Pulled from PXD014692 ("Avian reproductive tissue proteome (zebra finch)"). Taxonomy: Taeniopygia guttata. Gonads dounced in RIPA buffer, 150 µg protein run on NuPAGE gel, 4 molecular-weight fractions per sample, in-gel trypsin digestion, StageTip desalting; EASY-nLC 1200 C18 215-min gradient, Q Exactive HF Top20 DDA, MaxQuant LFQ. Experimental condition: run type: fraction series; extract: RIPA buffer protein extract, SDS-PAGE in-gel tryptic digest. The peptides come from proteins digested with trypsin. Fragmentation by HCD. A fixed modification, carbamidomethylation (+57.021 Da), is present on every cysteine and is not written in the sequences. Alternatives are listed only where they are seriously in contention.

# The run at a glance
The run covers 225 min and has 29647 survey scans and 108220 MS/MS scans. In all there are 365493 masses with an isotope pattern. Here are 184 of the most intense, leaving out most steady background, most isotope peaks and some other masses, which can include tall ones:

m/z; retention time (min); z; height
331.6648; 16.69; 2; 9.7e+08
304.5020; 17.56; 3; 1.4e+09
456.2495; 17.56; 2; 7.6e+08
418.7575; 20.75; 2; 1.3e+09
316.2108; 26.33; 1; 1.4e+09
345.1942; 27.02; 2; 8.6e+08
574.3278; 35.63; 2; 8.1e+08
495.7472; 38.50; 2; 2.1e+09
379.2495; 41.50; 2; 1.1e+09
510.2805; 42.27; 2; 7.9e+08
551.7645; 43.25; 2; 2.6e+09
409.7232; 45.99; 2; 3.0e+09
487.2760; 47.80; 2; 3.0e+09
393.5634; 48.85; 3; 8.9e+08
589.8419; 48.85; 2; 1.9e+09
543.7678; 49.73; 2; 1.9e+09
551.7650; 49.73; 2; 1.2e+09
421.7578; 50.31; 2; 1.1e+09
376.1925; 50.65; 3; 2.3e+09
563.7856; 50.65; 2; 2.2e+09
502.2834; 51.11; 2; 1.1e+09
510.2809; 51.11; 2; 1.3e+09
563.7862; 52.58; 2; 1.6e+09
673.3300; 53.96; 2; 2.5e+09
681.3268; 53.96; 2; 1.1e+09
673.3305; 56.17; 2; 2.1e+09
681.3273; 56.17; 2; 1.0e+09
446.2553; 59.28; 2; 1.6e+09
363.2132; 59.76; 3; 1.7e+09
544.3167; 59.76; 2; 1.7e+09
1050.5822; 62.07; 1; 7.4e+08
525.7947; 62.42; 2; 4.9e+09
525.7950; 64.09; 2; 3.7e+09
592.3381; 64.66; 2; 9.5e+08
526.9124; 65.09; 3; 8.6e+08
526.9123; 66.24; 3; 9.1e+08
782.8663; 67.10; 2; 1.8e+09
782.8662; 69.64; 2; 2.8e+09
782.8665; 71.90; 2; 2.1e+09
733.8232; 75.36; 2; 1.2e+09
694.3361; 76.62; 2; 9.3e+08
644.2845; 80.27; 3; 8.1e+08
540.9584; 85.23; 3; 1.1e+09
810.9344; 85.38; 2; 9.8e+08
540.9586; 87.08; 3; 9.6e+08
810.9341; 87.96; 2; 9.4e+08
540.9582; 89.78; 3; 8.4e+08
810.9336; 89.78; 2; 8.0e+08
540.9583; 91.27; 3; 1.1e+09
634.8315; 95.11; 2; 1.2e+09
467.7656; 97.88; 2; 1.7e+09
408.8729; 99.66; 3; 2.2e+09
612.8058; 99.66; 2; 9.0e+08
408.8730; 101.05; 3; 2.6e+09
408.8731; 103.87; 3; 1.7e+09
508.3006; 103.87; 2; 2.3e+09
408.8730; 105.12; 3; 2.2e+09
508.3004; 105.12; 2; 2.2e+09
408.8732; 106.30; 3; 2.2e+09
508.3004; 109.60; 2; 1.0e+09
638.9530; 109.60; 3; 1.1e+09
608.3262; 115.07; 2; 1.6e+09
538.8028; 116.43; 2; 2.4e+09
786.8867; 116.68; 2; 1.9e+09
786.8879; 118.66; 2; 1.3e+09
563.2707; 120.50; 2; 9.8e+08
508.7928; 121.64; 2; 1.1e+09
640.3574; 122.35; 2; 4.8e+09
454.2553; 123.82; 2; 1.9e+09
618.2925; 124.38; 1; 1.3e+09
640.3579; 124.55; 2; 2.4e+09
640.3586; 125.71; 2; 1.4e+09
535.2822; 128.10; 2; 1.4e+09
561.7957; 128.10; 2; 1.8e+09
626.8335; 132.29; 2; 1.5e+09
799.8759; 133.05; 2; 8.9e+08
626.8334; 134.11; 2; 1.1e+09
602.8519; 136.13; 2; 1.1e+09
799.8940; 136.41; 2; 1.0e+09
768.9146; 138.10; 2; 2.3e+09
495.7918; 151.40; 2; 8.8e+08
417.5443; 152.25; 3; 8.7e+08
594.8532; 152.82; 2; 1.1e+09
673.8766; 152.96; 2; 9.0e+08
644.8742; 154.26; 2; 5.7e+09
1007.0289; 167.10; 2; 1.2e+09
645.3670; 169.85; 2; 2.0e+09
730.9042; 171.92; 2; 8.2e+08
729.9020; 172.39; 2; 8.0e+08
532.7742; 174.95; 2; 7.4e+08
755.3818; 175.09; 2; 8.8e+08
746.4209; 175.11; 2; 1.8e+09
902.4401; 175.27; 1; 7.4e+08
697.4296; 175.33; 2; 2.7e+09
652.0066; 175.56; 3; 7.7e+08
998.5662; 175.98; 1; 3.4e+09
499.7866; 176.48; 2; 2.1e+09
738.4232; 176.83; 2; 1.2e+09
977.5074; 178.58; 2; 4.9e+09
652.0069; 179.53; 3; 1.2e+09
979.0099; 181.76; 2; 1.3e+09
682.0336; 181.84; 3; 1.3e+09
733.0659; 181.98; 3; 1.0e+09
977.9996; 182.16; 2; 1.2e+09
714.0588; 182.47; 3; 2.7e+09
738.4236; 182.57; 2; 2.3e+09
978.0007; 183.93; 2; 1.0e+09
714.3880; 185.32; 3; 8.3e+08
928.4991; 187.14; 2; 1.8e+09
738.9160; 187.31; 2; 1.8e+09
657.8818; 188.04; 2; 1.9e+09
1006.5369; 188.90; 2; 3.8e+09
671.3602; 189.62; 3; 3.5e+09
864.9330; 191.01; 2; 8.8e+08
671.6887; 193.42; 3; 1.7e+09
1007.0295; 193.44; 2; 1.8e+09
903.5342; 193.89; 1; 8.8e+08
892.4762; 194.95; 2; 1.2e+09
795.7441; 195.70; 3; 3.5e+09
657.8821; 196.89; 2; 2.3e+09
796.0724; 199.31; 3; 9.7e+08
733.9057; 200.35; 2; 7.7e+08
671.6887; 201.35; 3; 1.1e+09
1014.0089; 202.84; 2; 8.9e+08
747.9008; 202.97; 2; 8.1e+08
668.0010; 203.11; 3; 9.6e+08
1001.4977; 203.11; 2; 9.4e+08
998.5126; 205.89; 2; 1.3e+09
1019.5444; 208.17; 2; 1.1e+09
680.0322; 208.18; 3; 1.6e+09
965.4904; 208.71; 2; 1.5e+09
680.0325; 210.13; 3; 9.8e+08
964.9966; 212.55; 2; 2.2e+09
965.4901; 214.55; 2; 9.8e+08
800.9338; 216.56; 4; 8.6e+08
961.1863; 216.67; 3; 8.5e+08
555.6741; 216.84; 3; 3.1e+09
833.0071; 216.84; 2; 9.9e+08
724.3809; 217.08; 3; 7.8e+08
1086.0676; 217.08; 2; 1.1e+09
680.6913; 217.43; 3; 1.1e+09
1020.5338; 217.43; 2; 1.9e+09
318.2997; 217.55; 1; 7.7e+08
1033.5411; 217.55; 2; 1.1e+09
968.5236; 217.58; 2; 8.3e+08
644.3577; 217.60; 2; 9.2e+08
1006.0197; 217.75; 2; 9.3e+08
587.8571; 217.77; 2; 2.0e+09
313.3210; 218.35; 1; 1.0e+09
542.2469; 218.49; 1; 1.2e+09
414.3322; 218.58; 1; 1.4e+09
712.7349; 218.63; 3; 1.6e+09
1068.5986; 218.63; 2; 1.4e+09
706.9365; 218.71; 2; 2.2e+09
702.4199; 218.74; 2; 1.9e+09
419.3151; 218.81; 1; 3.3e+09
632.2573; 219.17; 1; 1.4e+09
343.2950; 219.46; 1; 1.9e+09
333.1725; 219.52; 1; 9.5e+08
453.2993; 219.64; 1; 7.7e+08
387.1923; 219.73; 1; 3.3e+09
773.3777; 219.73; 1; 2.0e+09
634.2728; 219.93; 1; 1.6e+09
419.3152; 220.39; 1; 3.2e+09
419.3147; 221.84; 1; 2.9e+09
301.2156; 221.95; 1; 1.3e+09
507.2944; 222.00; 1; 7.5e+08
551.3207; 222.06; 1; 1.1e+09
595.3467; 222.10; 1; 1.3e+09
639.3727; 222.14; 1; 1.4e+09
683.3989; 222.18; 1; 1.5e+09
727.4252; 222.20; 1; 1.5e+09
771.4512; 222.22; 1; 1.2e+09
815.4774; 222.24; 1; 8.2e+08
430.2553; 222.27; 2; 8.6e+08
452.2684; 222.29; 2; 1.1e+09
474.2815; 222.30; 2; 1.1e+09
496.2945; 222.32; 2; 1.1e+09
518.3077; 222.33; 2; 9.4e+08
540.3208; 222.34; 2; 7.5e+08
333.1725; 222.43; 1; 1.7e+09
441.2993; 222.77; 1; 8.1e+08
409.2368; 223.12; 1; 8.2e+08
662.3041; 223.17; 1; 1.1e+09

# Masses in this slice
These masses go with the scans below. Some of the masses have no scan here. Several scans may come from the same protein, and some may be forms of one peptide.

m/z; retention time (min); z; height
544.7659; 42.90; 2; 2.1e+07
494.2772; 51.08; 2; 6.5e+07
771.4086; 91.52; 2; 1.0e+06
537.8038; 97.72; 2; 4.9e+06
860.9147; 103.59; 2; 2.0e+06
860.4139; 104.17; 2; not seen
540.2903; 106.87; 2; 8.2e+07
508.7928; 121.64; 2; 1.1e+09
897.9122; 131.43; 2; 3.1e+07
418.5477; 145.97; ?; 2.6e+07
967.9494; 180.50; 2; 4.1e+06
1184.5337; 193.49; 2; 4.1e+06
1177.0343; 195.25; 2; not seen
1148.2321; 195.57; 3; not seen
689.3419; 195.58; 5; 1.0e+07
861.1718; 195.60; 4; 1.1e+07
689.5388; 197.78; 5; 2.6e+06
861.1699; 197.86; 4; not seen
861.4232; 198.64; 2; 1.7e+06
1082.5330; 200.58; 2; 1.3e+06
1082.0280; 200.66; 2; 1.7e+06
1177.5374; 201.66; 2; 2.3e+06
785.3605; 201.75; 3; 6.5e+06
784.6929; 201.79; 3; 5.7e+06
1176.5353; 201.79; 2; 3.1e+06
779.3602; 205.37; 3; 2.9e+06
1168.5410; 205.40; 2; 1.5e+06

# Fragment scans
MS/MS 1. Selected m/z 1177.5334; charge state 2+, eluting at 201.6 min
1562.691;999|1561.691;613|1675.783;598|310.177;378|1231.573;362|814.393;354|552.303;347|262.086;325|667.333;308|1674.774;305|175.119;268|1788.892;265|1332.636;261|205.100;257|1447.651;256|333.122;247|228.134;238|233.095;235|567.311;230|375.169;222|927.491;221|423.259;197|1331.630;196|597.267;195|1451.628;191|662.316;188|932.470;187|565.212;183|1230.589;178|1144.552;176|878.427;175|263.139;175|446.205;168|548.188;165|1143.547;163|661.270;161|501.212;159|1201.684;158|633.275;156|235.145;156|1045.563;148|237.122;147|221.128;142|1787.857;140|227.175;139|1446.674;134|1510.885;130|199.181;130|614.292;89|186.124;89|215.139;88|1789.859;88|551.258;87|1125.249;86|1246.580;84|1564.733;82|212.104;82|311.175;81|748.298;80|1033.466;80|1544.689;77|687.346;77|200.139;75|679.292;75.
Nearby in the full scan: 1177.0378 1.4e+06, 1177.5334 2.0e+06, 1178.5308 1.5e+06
Peak labels: y2 +YK = 310.177, y3 +L = 423.259, y4 +E = 552.303, y5 +D = 667.333, y6 +F = 814.393, y7 +I = 927.491, y9 +SE = 1143.547, y10 +S = 1230.589, y11 +T = 1331.630, y12 +D = 1446.674, y13 +D = 1561.691, y14 +I = 1674.774, y15 +L = 1787.857, b2 +TM = 233.095, b5 +ANM[Oxidation] = 565.212, b5-CH4SO = 501.212, b5-NH3 = 548.188, b6-NH3 = 661.270, a2 = 205.100, internal ANM[Oxidation] = 333.122, internal NM[Oxidation]L = 375.169, internal ANM[Oxidation]L = 446.205, y9 13C = 1144.552, y11 13C = 1332.636, y13 13C = 1562.691, y14 13C = 1675.783
Proposed peptide: TMANM[Oxidation]LIDDTSSEIFDELYK selected as M+2
Estimated probability: 0.85
Other contenders: TMAN[Deamidated]M[Oxidation]LIDDTSSEIFDELYK selected as M+1 (confidence 0.15)
Either deamidation, or the instrument picked a heavier isotope.
From: TNF alpha induced protein 8 like 3 (TNFAIP8L3, A0A674HKM8)

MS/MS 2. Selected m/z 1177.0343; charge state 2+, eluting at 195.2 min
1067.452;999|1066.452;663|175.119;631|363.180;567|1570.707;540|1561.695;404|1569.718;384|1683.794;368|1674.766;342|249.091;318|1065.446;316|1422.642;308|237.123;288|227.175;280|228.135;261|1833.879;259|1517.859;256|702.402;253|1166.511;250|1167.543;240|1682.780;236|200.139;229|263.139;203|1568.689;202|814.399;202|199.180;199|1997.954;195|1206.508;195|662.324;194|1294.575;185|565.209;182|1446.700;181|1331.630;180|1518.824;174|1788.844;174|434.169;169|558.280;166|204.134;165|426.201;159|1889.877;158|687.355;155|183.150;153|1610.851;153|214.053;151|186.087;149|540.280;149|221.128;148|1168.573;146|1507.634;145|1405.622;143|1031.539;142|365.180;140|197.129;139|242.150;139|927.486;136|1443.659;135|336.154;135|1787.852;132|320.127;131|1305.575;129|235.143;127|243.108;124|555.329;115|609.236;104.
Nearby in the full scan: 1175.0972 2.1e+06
Peak labels: y6 = 814.399, y7 +I = 927.486, y11 = 1331.630, y13 +DD = 1561.695, y14 +I = 1674.766, y15 +L = 1787.852, b2 +TM[Oxidation] = 249.091, b3 +A = 320.127, b4 +N = 434.169, b5 +M = 565.209, p-H2O 2+ = 1167.543, y15 13C = 1788.844
Proposed peptide: TM[Oxidation]ANMLIDDTSSEIFDELYK selected as M+1
Estimated probability: 0.90
Other contenders: nothing close
From: TNF alpha induced protein 8 like 3 (TNFAIP8L3, A0A674HKM8)

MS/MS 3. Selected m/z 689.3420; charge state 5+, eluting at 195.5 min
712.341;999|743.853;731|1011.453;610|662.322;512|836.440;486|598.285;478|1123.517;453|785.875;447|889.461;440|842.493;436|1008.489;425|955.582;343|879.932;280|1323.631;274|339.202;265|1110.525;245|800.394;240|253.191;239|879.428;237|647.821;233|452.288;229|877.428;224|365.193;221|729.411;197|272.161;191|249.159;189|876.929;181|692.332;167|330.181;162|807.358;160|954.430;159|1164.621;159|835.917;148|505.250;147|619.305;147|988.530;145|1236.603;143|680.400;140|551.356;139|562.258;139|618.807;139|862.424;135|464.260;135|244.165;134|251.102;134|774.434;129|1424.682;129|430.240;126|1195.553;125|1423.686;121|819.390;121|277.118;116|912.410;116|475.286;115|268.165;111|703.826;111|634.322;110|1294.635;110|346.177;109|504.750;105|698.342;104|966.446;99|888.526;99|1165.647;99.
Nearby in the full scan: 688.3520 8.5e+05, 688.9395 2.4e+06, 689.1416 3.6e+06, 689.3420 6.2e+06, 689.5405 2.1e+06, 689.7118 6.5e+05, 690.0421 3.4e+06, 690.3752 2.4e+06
Peak labels: y6 = 836.440, y8 +GD = 1008.489, y8 2+ = 504.750, y9 +D = 1123.517, y9 2+ = 562.258, y10 +L = 1236.603, y10 2+ = 618.807, y11 +S = 1323.631, y11 2+ = 662.322, y12 2+ +Y = 743.853, y13 2+ +L = 800.394, y14 2+ +A = 835.917, y15 2+ +S = 879.428, b3 +INH = 365.193, b4 +V = 464.260, b7 +FNH = 862.424, b8 2+ +F = 505.250, b10 +AD = 1195.553, b10 2+ = 598.285, b11 +V = 1294.635, b11 2+ = 647.821, b12 +E = 1423.686, b12 2+ = 712.341, b13 2+ +F = 785.875, b12-NH3 2+ = 703.826, b15-H2O 2+ = 876.929, b15-NH3 2+ = 877.428, internal YS = 251.102, internal LSA = 272.161, internal EF = 277.118, y10 2+ 13C = 619.305, y15 2+ 13C = 879.932, b12 13C = 1424.682
Proposed peptide: INHVFNHFADVEFLSALYSLDGDCRPYLK selected as M+2
Estimated probability: 0.99
Other contenders: nothing close
From: TNF alpha induced protein 8 like 3 (TNFAIP8L3, A0A674HKM8)

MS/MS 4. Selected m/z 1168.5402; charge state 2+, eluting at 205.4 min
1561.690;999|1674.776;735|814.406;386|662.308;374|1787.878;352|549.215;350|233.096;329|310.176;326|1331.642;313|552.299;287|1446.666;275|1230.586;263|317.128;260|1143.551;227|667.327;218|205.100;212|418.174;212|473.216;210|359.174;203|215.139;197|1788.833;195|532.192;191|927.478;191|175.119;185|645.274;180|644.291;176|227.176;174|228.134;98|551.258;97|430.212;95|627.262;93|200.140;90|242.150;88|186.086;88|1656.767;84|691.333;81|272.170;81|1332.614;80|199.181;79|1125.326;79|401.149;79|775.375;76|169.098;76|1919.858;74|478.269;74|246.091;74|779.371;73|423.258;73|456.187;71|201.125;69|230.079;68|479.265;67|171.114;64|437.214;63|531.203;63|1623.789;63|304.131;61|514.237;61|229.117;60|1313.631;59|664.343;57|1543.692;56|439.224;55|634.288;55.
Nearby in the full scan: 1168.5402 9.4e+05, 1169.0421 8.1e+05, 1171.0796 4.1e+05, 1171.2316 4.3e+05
Peak labels: y2 +YK = 310.176, y3 +L = 423.258, y4 +E = 552.299, y5 +D = 667.327, y6 +F = 814.406, y7 +I = 927.478, y9 +SE = 1143.551, y10 +S = 1230.586, y11 +T = 1331.642, y12 +D = 1446.666, y13 +D = 1561.690, y14 +I = 1674.776, y15 +L = 1787.878, b2 +TM = 233.096, b3 +A = 304.131, b4 +N = 418.174, b5 +M = 549.215, b6 +L = 662.308, b7 +I = 775.375, y11-H2O = 1313.631, y13-H2O = 1543.692, y14-H2O = 1656.767, b4-NH3 = 401.149, b5-H2O = 531.203, b5-NH3 = 532.192, b6-H2O = 644.291, b6-NH3 = 645.274, a2 = 205.100, internal AN = 186.086, internal LI-CO = 199.181, internal ID-CO = 201.125, internal LI = 227.176, internal ID = 229.117, internal NM = 246.091, internal MAN = 317.128, internal NML = 359.174, internal ANML = 430.212
Proposed peptide: TMANMLIDDTSSEIFDELYK
Estimated probability: 0.99
Other contenders: nothing close
From: TNF alpha induced protein 8 like 3 (TNFAIP8L3, A0A674HKM8)

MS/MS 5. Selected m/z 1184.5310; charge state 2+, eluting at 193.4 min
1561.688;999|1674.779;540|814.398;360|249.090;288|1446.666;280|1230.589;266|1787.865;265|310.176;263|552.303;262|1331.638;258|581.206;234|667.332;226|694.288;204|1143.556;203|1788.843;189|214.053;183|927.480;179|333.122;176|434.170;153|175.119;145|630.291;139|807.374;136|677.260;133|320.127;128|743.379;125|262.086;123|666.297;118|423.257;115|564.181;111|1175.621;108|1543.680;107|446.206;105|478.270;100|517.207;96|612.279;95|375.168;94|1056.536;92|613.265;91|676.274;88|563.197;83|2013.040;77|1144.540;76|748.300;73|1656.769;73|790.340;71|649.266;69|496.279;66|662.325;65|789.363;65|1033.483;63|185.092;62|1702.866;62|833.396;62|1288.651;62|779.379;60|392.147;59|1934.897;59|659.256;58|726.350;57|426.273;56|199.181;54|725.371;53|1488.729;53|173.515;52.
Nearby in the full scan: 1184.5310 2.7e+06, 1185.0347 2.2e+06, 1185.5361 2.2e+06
Against scan 4, this peptide measures about 31.98 Da heavier. The peaks in common include scan 4's y7, y9, y10, y11, y12, y13, y14 and y15. Moved by the same mass: scan 4's b5 to 581.206, b6 to 694.288, b7 to 807.374.
Peak labels: y2 +YK = 310.176, y3 +L = 423.257, y4 +E = 552.303, y5 +D = 667.332, y6 +F = 814.398, y7 +I = 927.480, y9 +SE = 1143.556, y10 +S = 1230.589, y11 +T = 1331.638, y12 +D = 1446.666, y13 +D = 1561.688, y14 +I = 1674.779, y15 +L = 1787.865, y16 +M[Oxidation] = 1934.897, b2 +TM[Oxidation] = 249.090, b3 +A = 320.127, b4 +N = 434.170, b5 +M[Oxidation] = 581.206, b6 +L = 694.288, b7 +I = 807.374, y13-H2O = 1543.680, y14-H2O = 1656.769, b2-CH4SO = 185.092, b5-CH4SO = 517.207, b5-H2O = 563.197, b5-NH3 = 564.181, b6-CH4SO = 630.291, b6-H2O = 676.274, b6-NH3 = 677.260, b7-CH4SO = 743.379, b7-H2O = 789.363, b7-NH3 = 790.340, a6 = 666.297, a7 = 779.379, internal NM[Oxidation] = 262.086, internal M[Oxidation]AN = 333.122, internal NM[Oxidation]L = 375.168, internal FDE = 392.147, internal ANM[Oxidation]L = 446.206
Proposed peptide: TM[Oxidation]ANM[Oxidation]LIDDTSSEIFDELYK
Estimated probability: 0.99
Other contenders: nothing close
From: TNF alpha induced protein 8 like 3 (TNFAIP8L3, A0A674HKM8)

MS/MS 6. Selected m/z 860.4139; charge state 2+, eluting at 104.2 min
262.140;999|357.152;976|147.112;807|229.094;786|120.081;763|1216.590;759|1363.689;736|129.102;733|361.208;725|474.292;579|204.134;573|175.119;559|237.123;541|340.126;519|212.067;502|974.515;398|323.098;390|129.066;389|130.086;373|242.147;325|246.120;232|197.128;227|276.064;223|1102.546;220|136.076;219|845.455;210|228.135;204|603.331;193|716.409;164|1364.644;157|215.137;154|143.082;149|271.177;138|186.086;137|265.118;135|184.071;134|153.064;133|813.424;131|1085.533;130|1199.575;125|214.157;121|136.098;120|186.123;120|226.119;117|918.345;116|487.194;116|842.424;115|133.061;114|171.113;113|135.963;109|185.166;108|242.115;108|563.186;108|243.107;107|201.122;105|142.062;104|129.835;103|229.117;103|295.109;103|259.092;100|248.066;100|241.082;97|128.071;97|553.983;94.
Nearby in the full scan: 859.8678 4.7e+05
Peak labels: y1 +K = 147.112, y2 +D = 262.140, y3 +V = 361.208, y4 +I = 474.292, y5 +E = 603.331, y6 +L = 716.409, y7 +E = 845.455, y8 +E = 974.515, y9 +Q = 1102.546, y10 +N = 1216.590, y11 +F = 1363.689, b2 +NN = 229.094, b3 +Q = 357.152, y1-H2O = 129.102, y1-NH3 = 130.086, y9-NH3 = 1085.533, y10-NH3 = 1199.575, b2-NH3 = 212.067, b3-NH3 = 340.126, b4-NH3 = 487.194, internal EE-H2O = 241.082, internal NQ = 243.107, internal EE = 259.092, imm. F = 120.081
Proposed peptide: NNQFNQEELEIVDK
Estimated probability: 0.99
Other contenders: nothing close
From: TNF alpha induced protein 8 like 3 (TNFAIP8L3, A0A674HKM8)

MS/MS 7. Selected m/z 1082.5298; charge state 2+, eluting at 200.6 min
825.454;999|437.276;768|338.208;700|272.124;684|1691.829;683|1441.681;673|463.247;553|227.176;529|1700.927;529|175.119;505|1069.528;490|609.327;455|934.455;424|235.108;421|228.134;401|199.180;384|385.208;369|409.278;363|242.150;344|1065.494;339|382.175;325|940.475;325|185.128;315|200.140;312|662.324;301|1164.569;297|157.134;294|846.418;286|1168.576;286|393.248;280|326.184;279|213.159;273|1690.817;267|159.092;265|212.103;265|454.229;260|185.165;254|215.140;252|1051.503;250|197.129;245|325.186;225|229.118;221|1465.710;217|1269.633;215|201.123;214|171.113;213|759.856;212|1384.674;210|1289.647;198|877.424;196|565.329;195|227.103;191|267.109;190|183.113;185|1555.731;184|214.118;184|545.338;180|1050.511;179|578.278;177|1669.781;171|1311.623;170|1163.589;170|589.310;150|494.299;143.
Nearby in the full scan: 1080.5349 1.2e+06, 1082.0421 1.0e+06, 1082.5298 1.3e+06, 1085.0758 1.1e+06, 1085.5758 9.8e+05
Peak labels: y5 = 578.278, y8 +GEI = 877.424, y9 +G = 934.455, y10 +M = 1065.494, y11 +V = 1164.569, y12 +F = 1311.623, b2 +AY = 235.108, b3 +F = 382.175
Proposed peptide: AYFILDEFVMGGEIQDTSK selected as M+1
Estimated probability: 0.90
Other contenders: nothing close
From: AP complex subunit sigma (AP1S1, A0A674HT64)

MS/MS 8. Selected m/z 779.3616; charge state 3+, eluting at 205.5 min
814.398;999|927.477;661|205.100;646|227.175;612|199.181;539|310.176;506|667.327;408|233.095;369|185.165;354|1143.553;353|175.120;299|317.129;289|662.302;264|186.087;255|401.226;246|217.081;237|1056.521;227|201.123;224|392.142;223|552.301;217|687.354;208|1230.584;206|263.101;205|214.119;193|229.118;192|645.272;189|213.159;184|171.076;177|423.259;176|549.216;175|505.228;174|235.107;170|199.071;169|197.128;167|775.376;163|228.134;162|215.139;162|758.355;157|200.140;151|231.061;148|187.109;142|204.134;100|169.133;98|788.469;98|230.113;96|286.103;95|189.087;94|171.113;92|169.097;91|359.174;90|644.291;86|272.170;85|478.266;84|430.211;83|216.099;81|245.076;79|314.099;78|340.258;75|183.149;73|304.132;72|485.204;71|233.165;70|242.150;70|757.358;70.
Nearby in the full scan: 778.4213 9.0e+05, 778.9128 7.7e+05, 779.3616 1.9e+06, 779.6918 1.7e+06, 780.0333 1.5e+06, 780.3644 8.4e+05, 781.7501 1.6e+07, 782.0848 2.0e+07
The same neutral mass as scan 4, in a different charge state and at about the same time. Recurring here: that scan's y2, y3, y4, y5, y6, y7, y9 and y10.
Peak labels: y2 +YK = 310.176, y3 +L = 423.259, y4 +E = 552.301, y5 +D = 667.327, y6 +F = 814.398, y7 +I = 927.477, y8 +E = 1056.521, y9 +S = 1143.553, y10 +S = 1230.584, b2 +TM = 233.095, b3 +A = 304.132, b5 +NM = 549.216, b6 +L = 662.302, b7 +I = 775.376, b6-H2O = 644.291, b6-NH3 = 645.272, b7-NH3 = 758.355, a2 = 205.100, internal TS-H2O = 171.076, internal AN = 186.087, internal TS = 189.087, internal DT-H2O = 199.071, internal LI-CO = 199.181, internal ID-CO = 201.123, internal DT = 217.081, internal LI = 227.175, internal ID = 229.118, internal DD = 231.061, internal FD-CO = 235.107, internal DE = 245.076, internal FD = 263.101, internal MAN = 317.129, internal NML = 359.174, internal FDE = 392.142, internal ANML = 430.211, internal EIFD = 505.228
Proposed peptide: TMANMLIDDTSSEIFDELYK
Estimated probability: 0.99
Other contenders: nothing close
From: TNF alpha induced protein 8 like 3 (TNFAIP8L3, A0A674HKM8)

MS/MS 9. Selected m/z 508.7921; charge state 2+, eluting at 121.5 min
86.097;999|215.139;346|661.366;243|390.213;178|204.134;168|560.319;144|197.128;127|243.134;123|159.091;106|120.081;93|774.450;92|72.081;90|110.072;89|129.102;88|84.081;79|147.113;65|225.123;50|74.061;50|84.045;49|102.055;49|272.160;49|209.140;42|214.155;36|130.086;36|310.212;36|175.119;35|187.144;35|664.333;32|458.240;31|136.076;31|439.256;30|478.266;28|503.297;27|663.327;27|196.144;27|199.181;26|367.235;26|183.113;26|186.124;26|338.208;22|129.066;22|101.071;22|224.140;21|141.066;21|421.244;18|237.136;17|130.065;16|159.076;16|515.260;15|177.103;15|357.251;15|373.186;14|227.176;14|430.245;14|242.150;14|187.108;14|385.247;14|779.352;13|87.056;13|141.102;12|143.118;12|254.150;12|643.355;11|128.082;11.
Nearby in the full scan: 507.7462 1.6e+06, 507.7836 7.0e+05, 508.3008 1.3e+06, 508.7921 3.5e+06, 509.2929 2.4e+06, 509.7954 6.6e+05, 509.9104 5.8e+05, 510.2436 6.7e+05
Peak labels: y1 +R = 175.119, y3 +SQ = 390.213, y4 +L = 503.297, y6 +AS = 661.366, y7 +L = 774.450, b2 +EL = 243.134, y3-NH3 = 373.186, y6-H2O = 643.355, b2-H2O = 225.123, b3-H2O = 338.208, a1 = 102.055, a2 = 215.139, internal AS-H2O = 141.066, internal AS = 159.076, internal LL-CO = 199.181, internal LL = 227.176, internal LAS-H2O = 254.150, internal LAS = 272.160, internal LLAS = 385.247, imm. E-H2O = 84.045, imm. L/I = 86.097, imm. Q = 101.071
Proposed peptide: ELLASLSQR
Estimated probability: 0.70
Other contenders: other (confidence 0.30)
From: Rho guanine nucleotide exchange factor 11 (H1A431), if the peptide is right

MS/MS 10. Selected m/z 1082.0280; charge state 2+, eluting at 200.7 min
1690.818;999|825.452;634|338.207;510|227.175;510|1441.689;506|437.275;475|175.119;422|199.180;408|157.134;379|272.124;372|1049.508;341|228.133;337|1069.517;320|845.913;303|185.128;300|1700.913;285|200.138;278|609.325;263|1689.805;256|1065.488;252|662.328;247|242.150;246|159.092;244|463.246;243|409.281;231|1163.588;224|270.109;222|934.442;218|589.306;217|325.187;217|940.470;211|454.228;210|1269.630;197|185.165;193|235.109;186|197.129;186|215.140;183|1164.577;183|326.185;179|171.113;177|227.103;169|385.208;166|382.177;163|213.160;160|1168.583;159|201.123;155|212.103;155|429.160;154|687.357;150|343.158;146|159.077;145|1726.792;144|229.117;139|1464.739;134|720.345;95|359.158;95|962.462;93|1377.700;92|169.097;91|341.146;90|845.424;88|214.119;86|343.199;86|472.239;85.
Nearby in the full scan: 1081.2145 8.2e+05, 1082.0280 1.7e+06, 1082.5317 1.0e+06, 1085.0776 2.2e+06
Peak labels: y9 = 934.442, y10 +M = 1065.488, y11 +V = 1164.577, b2 +AY = 235.109, b3 +F = 382.177
Proposed peptide: AYFILDEFVMGGEIQDTSK
Estimated probability: 0.70
Other contenders: other (confidence 0.30)
From: AP complex subunit sigma (AP1S1, A0A674HT64), if the peptide is right
Looks chimeric with: AIGTEPESDVLSEIMHSFAK [z=2] - b2 = 185.128, b3 = 242.150, b4 = 343.199, b5 = 472.239, y5 = 589.306, y9 = 1049.508

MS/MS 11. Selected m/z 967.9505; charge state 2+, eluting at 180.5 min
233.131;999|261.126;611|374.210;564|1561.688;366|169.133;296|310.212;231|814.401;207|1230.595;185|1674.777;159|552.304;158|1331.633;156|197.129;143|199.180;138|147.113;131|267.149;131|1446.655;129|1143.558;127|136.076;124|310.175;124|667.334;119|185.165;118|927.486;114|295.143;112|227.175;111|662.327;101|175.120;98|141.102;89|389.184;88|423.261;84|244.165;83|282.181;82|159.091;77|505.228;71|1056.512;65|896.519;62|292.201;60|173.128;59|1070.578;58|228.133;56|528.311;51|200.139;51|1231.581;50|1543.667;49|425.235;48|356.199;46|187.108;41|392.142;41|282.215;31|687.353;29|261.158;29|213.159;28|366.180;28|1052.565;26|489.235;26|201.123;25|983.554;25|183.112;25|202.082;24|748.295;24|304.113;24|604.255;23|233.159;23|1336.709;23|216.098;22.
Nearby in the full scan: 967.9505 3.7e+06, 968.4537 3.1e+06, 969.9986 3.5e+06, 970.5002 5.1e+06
Against scan 5, this peptide measures about 433.16 Da lighter. Recurring here: that scan's y6, y7, y9, y10, y11, y12, y13 and y14. Moved by the same mass: that scan's b6 to 261.126 (b2 here), b7 to 374.210 (b3 here).
Peak labels: y1 +K = 147.113, y2 +Y = 310.175, y3 +L = 423.261, y4 +E = 552.304, y5 +D = 667.334, y6 +F = 814.401, y7 +I = 927.486, y8 +E = 1056.512, y9 +S = 1143.558, y10 +S = 1230.595, y11 +T = 1331.633, y12 +D = 1446.655, y13 +D = 1561.688, y14 +I = 1674.777, b2 +M[Oxidation]L = 261.126, b3 +I = 374.210, b4 +D = 489.235, b5 +D = 604.255, y13-H2O = 1543.667, b2-CH4SO = 197.129, b3-CH4SO = 310.212, b3-H2O = 356.199, a2 = 233.131, internal LI-CO = 199.180, internal LI = 227.175, internal IF = 261.158, internal DTS = 304.113, internal FDE = 392.142, internal EIFD = 505.228, imm. Y = 136.076
Proposed peptide: M[Oxidation]LIDDTSSEIFDELYK
Estimated probability: 0.99
Other contenders: nothing close
From: TNF alpha induced protein 8 like 3 (TNFAIP8L3, A0A674HKM8)

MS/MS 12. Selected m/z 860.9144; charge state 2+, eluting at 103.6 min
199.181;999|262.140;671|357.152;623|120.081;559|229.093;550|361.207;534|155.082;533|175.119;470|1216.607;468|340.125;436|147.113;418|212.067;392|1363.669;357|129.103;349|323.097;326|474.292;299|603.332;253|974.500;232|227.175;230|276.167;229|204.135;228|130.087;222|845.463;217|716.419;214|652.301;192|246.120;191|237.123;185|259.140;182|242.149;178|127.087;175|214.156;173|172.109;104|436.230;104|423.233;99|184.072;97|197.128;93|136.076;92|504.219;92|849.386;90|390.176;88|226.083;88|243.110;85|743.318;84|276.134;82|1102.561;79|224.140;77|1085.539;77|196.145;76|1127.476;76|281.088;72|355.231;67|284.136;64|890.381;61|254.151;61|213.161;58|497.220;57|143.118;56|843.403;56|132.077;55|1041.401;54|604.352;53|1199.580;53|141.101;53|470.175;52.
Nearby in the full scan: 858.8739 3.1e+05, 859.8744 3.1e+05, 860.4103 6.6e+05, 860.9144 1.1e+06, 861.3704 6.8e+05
Peak labels: y1 +K = 147.113, y2 +D = 262.140, y3 +V = 361.207, y4 +I = 474.292, y5 +E = 603.332, y6 +L = 716.419, y7 +E = 845.463, y7 2+ = 423.233, y8 +E = 974.500, y9 +Q = 1102.561, y10 +N = 1216.607, y11 +F = 1363.669, b2 +NN = 229.093, b3 +Q = 357.152, b4 +F = 504.219, y1-H2O = 129.103, y1-NH3 = 130.087, y9-NH3 = 1085.539, y10-NH3 = 1199.580, b2-NH3 = 212.067, b3-NH3 = 340.125, internal IV = 213.161, internal NQ = 243.110, internal QF = 276.134, internal NQF = 390.176, imm. F = 120.081
Proposed peptide: NNQFNQEELEIVDK selected as M+1
Estimated probability: 0.99
Other contenders: nothing close
From: TNF alpha induced protein 8 like 3 (TNFAIP8L3, A0A674HKM8)

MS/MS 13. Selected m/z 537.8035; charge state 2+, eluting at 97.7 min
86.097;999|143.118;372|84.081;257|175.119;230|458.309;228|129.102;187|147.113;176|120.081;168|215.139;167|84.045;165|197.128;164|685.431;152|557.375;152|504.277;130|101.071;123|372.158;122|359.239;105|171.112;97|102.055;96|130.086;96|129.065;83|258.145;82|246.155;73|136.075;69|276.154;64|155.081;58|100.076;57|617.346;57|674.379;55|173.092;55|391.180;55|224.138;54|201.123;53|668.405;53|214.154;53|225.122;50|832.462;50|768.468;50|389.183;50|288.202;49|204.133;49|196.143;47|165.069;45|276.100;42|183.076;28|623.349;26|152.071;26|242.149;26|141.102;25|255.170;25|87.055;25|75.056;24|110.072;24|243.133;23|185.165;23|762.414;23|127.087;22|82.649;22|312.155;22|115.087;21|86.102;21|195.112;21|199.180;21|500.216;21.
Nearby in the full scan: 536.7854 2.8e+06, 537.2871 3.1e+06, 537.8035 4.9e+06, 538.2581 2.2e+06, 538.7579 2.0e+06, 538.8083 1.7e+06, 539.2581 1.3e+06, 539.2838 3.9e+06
Peak labels: y1 +R = 175.119, y2 +A = 246.155, y3 +L = 359.239, y4 +V = 458.309, y5 +V = 557.375, y6 +Q = 685.431, y7 +M[Oxidation] = 832.462, b2 +EL = 243.133, y6-NH3 = 668.405, y7-CH4SO = 768.468, b2-H2O = 225.122, b3-H2O = 372.158, b4-H2O = 500.216, a1 = 102.055, a2 = 215.139, internal M[Oxidation]Q = 276.100, internal LM[Oxidation]Q = 389.183, imm. E-H2O = 84.045, imm. L/I = 86.097, imm. Q = 101.071
Proposed peptide: ELM[Oxidation]QVVLAR
Estimated probability: 0.99
Other contenders: nothing close
From: AP complex subunit sigma (AP1S1, A0A674HT64)

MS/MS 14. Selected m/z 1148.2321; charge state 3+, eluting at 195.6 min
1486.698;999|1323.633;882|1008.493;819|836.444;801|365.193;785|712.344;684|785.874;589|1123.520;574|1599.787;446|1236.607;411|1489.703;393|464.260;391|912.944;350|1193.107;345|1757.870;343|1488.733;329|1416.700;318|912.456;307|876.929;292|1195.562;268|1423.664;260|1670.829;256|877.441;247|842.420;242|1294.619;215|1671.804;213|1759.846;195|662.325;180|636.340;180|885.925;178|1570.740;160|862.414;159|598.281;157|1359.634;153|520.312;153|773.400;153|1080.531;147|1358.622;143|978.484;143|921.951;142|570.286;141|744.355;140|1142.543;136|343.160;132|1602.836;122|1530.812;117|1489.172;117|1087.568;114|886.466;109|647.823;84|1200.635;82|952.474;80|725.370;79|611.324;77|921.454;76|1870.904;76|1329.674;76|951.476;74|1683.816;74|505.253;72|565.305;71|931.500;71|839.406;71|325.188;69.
Peak labels: y4 = 520.312, y6 +CR = 836.444, y7 +D = 951.476, y8 +G = 1008.493, y9 +D = 1123.520, y10 +L = 1236.607, y11 +S = 1323.633, y11 2+ = 662.325, y12 +Y = 1486.698, y13 +L = 1599.787, y14 +A = 1670.829, y15 +S = 1757.870, y16 +L = 1870.904, b3 +INH = 365.193, b4 +V = 464.260, b5 +F = 611.324, b6 +N = 725.370, b8 2+ +HF = 505.253, b9 +A = 1080.531, b10 +D = 1195.562, b10 2+ = 598.281, b11 +V = 1294.619, b11 2+ = 647.823, b12 +E = 1423.664, b12 2+ = 712.344, b13 +F = 1570.740, b13 2+ = 785.874, b14 +L = 1683.816, b14 2+ = 842.420, b15 2+ +S = 885.925, b16 2+ +A = 921.454, b15-H2O 2+ = 876.929, b16-H2O 2+ = 912.456, b16-NH3 2+ = 912.944, b16 2+ 13C = 921.951, y7 13C = 952.474
Proposed peptide: INHVFNHFADVEFLSALYSLDGDCRPYLK selected as M+2
Estimated probability: 0.99
Other contenders: nothing close
From: TNF alpha induced protein 8 like 3 (TNFAIP8L3, A0A674HKM8)

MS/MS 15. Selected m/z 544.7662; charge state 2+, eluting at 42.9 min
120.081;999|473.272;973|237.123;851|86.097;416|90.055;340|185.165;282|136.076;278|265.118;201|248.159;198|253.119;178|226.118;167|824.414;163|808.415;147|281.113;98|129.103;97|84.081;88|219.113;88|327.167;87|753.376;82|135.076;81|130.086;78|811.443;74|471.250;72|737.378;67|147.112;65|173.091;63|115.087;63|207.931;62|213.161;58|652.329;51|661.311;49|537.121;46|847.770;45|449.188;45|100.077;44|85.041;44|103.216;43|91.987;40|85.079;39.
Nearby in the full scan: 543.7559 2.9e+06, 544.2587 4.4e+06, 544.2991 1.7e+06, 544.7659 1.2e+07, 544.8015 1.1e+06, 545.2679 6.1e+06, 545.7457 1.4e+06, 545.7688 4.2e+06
Peak labels: y1 +K = 147.112, y2 +T = 248.159, y7 = 824.414, b2 +TY = 265.118, y1-H2O = 129.103, y1-NH3 = 130.086, a2 = 237.123, imm. K-NH3 = 84.081, imm. Y = 136.076
Proposed peptide: TYYAVQDTK
Estimated probability: 0.55
Other contenders: other (confidence 0.45)
From: Phospholipid-transporting ATPase (ATP11A, A0A674GF45), if the peptide is right

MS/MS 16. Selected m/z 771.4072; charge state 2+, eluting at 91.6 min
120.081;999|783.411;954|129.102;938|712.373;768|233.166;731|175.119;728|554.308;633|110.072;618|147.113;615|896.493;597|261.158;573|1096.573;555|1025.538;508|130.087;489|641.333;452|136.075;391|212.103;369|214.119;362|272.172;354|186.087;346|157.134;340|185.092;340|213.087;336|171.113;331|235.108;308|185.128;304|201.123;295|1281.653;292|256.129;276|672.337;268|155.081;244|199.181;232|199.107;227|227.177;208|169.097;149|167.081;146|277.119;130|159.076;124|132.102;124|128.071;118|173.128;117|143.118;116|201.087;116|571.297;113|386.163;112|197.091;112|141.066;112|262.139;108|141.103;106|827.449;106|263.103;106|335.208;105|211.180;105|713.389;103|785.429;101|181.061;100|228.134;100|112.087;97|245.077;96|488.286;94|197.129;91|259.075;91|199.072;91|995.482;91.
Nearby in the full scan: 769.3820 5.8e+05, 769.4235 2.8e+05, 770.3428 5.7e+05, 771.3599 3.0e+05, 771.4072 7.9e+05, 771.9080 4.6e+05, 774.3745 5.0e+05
Peak labels: y1 +R = 175.119, y2 +P = 272.172, y5 +PGQ = 554.308, y6 +S = 641.333, y7 +A = 712.373, y8 +A = 783.411, y9 +L = 896.493, y10 +E = 1025.538, y11 +A = 1096.573, y13 +GQ = 1281.653, b2 +FL = 261.158, a2 = 233.166, internal AS-H2O = 141.066, internal LG-CO = 143.118, internal PG = 155.081, internal LA-CO = 157.134, internal AS = 159.076, internal SP-H2O = 167.081, internal LG = 171.113, internal SP = 185.092, internal LA = 185.128, internal GQ = 186.087, internal AE = 201.087, internal ASP = 256.129, internal GQAE = 386.163, imm. R-NH3 = 112.087, imm. F = 120.081
Proposed peptide: FLGQAELAASPGQPR
Estimated probability: 0.99
Other contenders: nothing close
From: Calpain 6 (CAPN6, H0Z763)

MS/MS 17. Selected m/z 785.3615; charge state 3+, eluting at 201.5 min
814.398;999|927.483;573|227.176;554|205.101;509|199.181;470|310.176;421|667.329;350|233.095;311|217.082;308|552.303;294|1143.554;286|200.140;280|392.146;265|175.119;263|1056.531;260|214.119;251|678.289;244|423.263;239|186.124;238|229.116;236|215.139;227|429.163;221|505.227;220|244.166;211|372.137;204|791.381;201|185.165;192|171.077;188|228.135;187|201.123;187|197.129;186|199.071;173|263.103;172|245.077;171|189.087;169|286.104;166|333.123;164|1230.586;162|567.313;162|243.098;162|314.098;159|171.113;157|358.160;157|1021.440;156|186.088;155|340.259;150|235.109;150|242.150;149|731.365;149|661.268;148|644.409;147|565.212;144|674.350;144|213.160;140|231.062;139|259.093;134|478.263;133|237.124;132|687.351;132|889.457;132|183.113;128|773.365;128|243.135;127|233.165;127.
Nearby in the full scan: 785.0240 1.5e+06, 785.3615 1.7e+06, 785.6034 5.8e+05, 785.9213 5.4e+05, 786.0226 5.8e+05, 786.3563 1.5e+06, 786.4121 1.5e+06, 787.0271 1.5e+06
Peak labels: y2 +YK = 310.176, y3 +L = 423.263, y4 +E = 552.303, y5 +D = 667.329, y6 +F = 814.398, y7 +I = 927.483, y8 +E = 1056.531, y9 +S = 1143.554, y10 +S = 1230.586, b2 +TM = 233.095, b5 +ANM[Oxidation] = 565.212, b6 +L = 678.289, b7 +I = 791.381, b9 +DD = 1021.440, b6-NH3 = 661.268, b7-H2O = 773.365, a2 = 205.101, internal ANM[Oxidation] = 333.123, internal DEL = 358.160, internal FDE = 392.146, internal EIFD = 505.227
Proposed peptide: TMANM[Oxidation]LIDDTSSEIFDELYK selected as M+2
Estimated probability: 0.95
Other contenders: nothing close
From: TNF alpha induced protein 8 like 3 (TNFAIP8L3, A0A674HKM8)

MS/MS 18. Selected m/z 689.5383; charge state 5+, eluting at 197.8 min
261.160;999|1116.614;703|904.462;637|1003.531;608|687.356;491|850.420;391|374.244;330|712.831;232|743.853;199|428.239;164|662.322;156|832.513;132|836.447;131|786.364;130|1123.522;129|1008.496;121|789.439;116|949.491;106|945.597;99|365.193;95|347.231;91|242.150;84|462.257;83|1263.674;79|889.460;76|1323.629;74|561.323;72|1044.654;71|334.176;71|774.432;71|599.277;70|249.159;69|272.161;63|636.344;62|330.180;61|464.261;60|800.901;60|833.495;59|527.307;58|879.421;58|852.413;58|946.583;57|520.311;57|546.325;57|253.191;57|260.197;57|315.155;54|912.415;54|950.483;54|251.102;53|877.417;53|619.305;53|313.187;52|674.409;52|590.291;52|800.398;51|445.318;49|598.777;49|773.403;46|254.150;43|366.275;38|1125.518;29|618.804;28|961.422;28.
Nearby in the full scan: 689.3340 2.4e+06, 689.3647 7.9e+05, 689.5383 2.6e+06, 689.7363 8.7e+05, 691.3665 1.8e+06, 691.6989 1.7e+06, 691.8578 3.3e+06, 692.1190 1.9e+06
Peak labels: y2 +LK = 260.197, y4 +PY = 520.311, y6 +CR = 836.447, y8 +GD = 1008.496, y9 +D = 1123.522, y10 2+ +L = 618.804, y11 +S = 1323.629, y11 2+ = 662.322, y12 2+ +Y = 743.853, y13 2+ +L = 800.398, y15 2+ +SA = 879.421, b3 +INH = 365.193, b4 +V = 464.261, b10 2+ = 598.777, b12 2+ +VE = 712.831, b13 2+ +F = 786.364, b15-H2O 2+ = 877.417, b10 2+ 13C = 599.277, y10 2+ 13C = 619.305, y13 2+ 13C = 800.901
Proposed peptide: INHVFN[Deamidated]HFADVEFLSALYSLDGDCRPYLK selected as M+2
Estimated probability: 0.90
Other contenders: nothing close
From: TNF alpha induced protein 8 like 3 (TNFAIP8L3, A0A674HKM8)

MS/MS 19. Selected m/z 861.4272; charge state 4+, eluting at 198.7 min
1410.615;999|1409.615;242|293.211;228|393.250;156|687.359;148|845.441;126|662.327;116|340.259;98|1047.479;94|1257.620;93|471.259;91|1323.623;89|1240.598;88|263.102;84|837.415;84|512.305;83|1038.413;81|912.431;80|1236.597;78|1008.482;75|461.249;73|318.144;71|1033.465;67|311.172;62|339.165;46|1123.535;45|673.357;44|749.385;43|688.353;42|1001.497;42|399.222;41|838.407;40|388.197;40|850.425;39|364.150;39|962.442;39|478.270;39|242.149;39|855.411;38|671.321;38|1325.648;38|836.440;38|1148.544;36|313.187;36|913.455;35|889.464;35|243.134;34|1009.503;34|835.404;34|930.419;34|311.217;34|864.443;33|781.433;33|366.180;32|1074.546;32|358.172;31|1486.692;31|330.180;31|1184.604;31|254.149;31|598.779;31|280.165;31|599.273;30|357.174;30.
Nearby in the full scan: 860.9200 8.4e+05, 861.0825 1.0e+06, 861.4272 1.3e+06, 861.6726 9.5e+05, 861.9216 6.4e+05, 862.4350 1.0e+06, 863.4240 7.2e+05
Peak labels: y6 = 836.440, y8 +GD = 1008.482, y9 +D = 1123.535, y10 +L = 1236.597, y11 +S = 1323.623, y11 2+ = 662.327, y12 +Y = 1486.692, y17 2+ = 1009.503, y19 3+ +VE = 749.385, b3 +IN[Deamidated]H = 366.180, b10 2+ = 598.779
Proposed peptide: IN[Deamidated]HVFNHFADVEFLSALYSLDGDCRPYLK selected as M+1
Estimated probability: 0.55
Other contenders: INHVFNHFADVEFLSALYSLDGDCRPYLK selected as M+2 (confidence 0.20); INHVFN[Deamidated]HFADVEFLSALYSLDGDCRPYLK selected as M+1 (confidence 0.10)
Either deamidation, or the instrument picked a heavier isotope.
From: TNF alpha induced protein 8 like 3 (TNFAIP8L3, A0A674HKM8)

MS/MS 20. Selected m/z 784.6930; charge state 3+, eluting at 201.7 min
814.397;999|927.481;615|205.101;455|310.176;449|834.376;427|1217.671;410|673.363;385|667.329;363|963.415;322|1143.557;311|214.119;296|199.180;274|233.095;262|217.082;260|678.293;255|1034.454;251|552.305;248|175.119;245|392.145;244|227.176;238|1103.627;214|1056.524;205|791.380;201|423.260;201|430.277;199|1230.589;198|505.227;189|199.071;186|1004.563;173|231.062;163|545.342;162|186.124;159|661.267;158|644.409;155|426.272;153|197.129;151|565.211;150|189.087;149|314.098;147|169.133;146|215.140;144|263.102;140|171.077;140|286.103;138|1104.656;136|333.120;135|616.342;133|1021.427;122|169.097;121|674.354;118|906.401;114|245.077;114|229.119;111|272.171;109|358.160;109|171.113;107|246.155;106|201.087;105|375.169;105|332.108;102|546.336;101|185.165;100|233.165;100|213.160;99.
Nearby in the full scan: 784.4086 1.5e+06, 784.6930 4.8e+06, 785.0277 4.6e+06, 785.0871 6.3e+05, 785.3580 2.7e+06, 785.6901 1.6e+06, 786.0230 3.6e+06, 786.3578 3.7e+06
Compared with scan 5, this peptide measures about 15.99 Da lighter. The peaks in common include that scan's y2, y3, y4, y5, y6, y7, y9 and y10. Shifted by that mass: that scan's b2 to 233.095, b5 to 565.211, b6 to 678.293, b7 to 791.380.
Peak labels: y2 +YK = 310.176, y3 +L = 423.260, y4 +E = 552.305, y5 +D = 667.329, y6 +F = 814.397, y7 +I = 927.481, y8 +E = 1056.524, y9 +S = 1143.557, y10 +S = 1230.589, b2 +TM = 233.095, b5 +ANM[Oxidation] = 565.211, b6 +L = 678.293, b7 +I = 791.380, b8 +D = 906.401, b9 +D = 1021.427, b6-NH3 = 661.267, a2 = 205.101, internal DDT-H2O = 314.098, internal DDT = 332.108, internal ANM[Oxidation] = 333.120, internal DEL = 358.160, internal NM[Oxidation]L = 375.169, internal FDE = 392.145, internal EIFD = 505.227
Proposed peptide: TMANM[Oxidation]LIDDTSSEIFDELYK
Estimated probability: 0.95
Other contenders: nothing close
From: TNF alpha induced protein 8 like 3 (TNFAIP8L3, A0A674HKM8)

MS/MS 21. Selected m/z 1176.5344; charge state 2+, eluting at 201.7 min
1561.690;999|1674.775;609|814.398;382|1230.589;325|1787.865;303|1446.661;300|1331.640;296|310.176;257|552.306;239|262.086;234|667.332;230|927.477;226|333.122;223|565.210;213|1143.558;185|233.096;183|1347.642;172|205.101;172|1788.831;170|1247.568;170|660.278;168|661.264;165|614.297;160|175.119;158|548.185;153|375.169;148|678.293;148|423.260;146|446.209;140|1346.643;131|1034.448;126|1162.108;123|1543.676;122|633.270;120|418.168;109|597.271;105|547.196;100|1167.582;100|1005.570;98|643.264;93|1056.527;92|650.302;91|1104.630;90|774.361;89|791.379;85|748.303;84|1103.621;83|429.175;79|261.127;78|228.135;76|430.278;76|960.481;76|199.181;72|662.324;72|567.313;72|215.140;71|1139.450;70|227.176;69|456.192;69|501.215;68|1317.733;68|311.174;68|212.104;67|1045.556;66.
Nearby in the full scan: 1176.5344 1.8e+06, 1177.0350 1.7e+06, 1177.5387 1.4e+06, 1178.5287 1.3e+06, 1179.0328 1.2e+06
Same neutral mass as scan 20, in a different charge state and at about the same time. Shared peaks include that scan's y3, y4, y5, y6, y7, y8, y9 and y10.
Peak labels: y2 +YK = 310.176, y3 +L = 423.260, y4 +E = 552.306, y5 +D = 667.332, y6 +F = 814.398, y7 +I = 927.477, y8 +E = 1056.527, y9 +S = 1143.558, y10 +S = 1230.589, y11 +T = 1331.640, y12 +D = 1446.661, y13 +D = 1561.690, y14 +I = 1674.775, y15 +L = 1787.865, b2 +TM = 233.096, b5 +ANM[Oxidation] = 565.210, b6 +L = 678.293, b7 +I = 791.379, y5-NH3 = 650.302, y13-H2O = 1543.676, b5-CH4SO = 501.215, b5-H2O = 547.196, b5-NH3 = 548.185, b6-CH4SO = 614.297, b6-H2O = 660.278, b6-NH3 = 661.264, b7-NH3 = 774.361, a2 = 205.101, internal LI-CO = 199.181, internal LI = 227.176, internal M[Oxidation]L = 261.127, internal NM[Oxidation] = 262.086, internal ANM[Oxidation] = 333.122, internal NM[Oxidation]L = 375.169, internal ANM[Oxidation]L = 446.209
Proposed peptide: TMANM[Oxidation]LIDDTSSEIFDELYK
Estimated probability: 0.99
Other contenders: nothing close
From: TNF alpha induced protein 8 like 3 (TNFAIP8L3, A0A674HKM8)

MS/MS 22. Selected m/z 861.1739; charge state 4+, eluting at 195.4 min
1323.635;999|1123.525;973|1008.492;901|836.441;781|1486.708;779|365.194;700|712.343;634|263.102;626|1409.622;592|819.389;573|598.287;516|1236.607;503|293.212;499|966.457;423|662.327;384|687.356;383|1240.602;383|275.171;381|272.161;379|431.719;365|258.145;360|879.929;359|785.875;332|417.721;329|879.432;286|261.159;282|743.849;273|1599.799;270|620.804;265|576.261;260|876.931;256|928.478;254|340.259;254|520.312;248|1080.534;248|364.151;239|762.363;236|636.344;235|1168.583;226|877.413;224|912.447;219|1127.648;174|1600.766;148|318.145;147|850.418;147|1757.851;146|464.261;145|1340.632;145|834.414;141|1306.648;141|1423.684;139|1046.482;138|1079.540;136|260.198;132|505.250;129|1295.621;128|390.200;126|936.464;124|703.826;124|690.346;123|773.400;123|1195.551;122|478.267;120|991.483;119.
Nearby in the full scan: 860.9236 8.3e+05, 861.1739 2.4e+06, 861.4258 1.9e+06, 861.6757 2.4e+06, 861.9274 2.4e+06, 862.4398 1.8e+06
Peak labels: y2 +LK = 260.198, y4 +PY = 520.312, y6 +CR = 836.441, y8 +GD = 1008.492, y9 +D = 1123.525, y10 +L = 1236.607, y11 +S = 1323.635, y11 2+ = 662.327, y12 +Y = 1486.708, y12 2+ = 743.849, y13 +L = 1599.799, y15 +SA = 1757.851, y15 2+ = 879.432, b3 +INH = 365.194, b4 +V = 464.261, b7 2+ +FNH = 431.719, b8 2+ +F = 505.250, b9 +A = 1080.534, b10 +D = 1195.551, b10 2+ = 598.287, b12 +VE = 1423.684, b12 2+ = 712.343, b13 2+ +F = 785.875, b20 3+ = 773.400, b8-H2O = 991.483, b12-NH3 2+ = 703.826, b15-H2O 2+ = 876.931, b15-NH3 2+ = 877.413, b16-H2O 2+ = 912.447, internal FL = 261.159, internal LSA = 272.161, internal EFL = 390.200, y15 2+ 13C = 879.929
Proposed peptide: INHVFNHFADVEFLSALYSLDGDCRPYLK selected as M+1
Estimated probability: 0.99
Other contenders: nothing close
From: TNF alpha induced protein 8 like 3 (TNFAIP8L3, A0A674HKM8)

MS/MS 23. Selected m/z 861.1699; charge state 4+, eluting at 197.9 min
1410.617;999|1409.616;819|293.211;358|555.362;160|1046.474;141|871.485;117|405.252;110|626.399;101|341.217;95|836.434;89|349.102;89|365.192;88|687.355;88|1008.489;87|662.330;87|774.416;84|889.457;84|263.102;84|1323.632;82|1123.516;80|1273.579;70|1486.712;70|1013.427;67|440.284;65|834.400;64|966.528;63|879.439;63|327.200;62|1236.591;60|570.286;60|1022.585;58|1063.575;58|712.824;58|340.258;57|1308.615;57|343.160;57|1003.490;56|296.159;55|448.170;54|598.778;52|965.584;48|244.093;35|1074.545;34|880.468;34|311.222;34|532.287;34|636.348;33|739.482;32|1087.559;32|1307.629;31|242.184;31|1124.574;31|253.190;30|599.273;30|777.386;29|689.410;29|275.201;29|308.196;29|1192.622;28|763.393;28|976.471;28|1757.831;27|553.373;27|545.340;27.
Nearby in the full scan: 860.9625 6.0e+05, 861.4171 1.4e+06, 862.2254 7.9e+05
Peak labels: y6 = 836.434, y8 +GD = 1008.489, y9 +D = 1123.516, y10 +L = 1236.591, y11 +S = 1323.632, y11 2+ = 662.330, y12 +Y = 1486.712, y15 +SAL = 1757.831, y15 2+ = 879.439, b3 +INH = 365.192, b10 2+ = 598.778, b12 2+ +VE = 712.824, y2-H2O = 242.184, b14-NH3 2+ = 834.400
Proposed peptide: INHVFN[Deamidated]HFADVEFLSALYSLDGDCRPYLK
Estimated probability: 0.75
Other contenders: other (confidence 0.25)
From: TNF alpha induced protein 8 like 3 (TNFAIP8L3, A0A674HKM8), if the peptide is right

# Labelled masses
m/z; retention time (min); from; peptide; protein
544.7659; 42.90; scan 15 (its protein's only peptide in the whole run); TYYAVQDTK (uncertain); ATP11A, if the peptide is right (rests on one peptide)
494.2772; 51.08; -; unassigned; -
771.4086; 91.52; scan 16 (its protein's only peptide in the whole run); FLGQAELAASPGQPR; CAPN6 (rests on one peptide)
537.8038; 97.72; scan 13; ELM[Oxidation]QVVLAR; AP1S1
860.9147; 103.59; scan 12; NNQFNQEELEIVDK selected as M+1; TNFAIP8L3
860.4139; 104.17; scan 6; NNQFNQEELEIVDK; TNFAIP8L3
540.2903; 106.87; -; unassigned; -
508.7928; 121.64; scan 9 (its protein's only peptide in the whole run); ELLASLSQR (uncertain); Rho guanine nucleotide exchange factor 11 (H1A431), if the peptide is right (rests on one peptide)
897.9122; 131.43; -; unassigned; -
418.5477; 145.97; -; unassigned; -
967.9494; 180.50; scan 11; M[Oxidation]LIDDTSSEIFDELYK; TNFAIP8L3
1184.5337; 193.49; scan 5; TM[Oxidation]ANM[Oxidation]LIDDTSSEIFDELYK; TNFAIP8L3
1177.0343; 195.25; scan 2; TM[Oxidation]ANMLIDDTSSEIFDELYK selected as M+1; TNFAIP8L3
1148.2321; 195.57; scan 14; INHVFNHFADVEFLSALYSLDGDCRPYLK selected as M+2; TNFAIP8L3
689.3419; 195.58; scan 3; INHVFNHFADVEFLSALYSLDGDCRPYLK selected as M+2; TNFAIP8L3
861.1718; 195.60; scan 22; INHVFNHFADVEFLSALYSLDGDCRPYLK selected as M+1; TNFAIP8L3
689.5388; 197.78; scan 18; INHVFN[Deamidated]HFADVEFLSALYSLDGDCRPYLK selected as M+2; TNFAIP8L3
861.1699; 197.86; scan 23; INHVFN[Deamidated]HFADVEFLSALYSLDGDCRPYLK (uncertain); TNFAIP8L3, if the peptide is right
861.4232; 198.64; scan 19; IN[Deamidated]HVFNHFADVEFLSALYSLDGDCRPYLK selected as M+1 (uncertain); TNFAIP8L3
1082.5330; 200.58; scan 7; AYFILDEFVMGGEIQDTSK selected as M+1; AP1S1
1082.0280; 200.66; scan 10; AYFILDEFVMGGEIQDTSK (uncertain); AP1S1, if the peptide is right
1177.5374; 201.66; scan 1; TMANM[Oxidation]LIDDTSSEIFDELYK selected as M+2; TNFAIP8L3
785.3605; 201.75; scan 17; TMANM[Oxidation]LIDDTSSEIFDELYK selected as M+2; TNFAIP8L3
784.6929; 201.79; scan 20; TMANM[Oxidation]LIDDTSSEIFDELYK; TNFAIP8L3
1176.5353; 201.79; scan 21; TMANM[Oxidation]LIDDTSSEIFDELYK; TNFAIP8L3
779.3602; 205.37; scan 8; TMANMLIDDTSSEIFDELYK; TNFAIP8L3
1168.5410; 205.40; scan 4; TMANMLIDDTSSEIFDELYK; TNFAIP8L3

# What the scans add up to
- Scans 1, 2, 3, 4, 5, 6, 8, 11, 12, 14, 17, 18, 19, 20, 21 and 22: 4 peptides of TNF alpha induced protein 8 like 3 (TNFAIP8L3, A0A674HKM8). These scans cover residues 136-155, 187-200 and 254-282 of its 297 residues. Scan 23 may belong here too.
- Scans 7 and 13: 2 peptides of AP complex subunit sigma (AP1S1, A0A674HT64). These scans cover residues 34-42 and 110-128 of its 158 residues. Scan 10 may belong here too.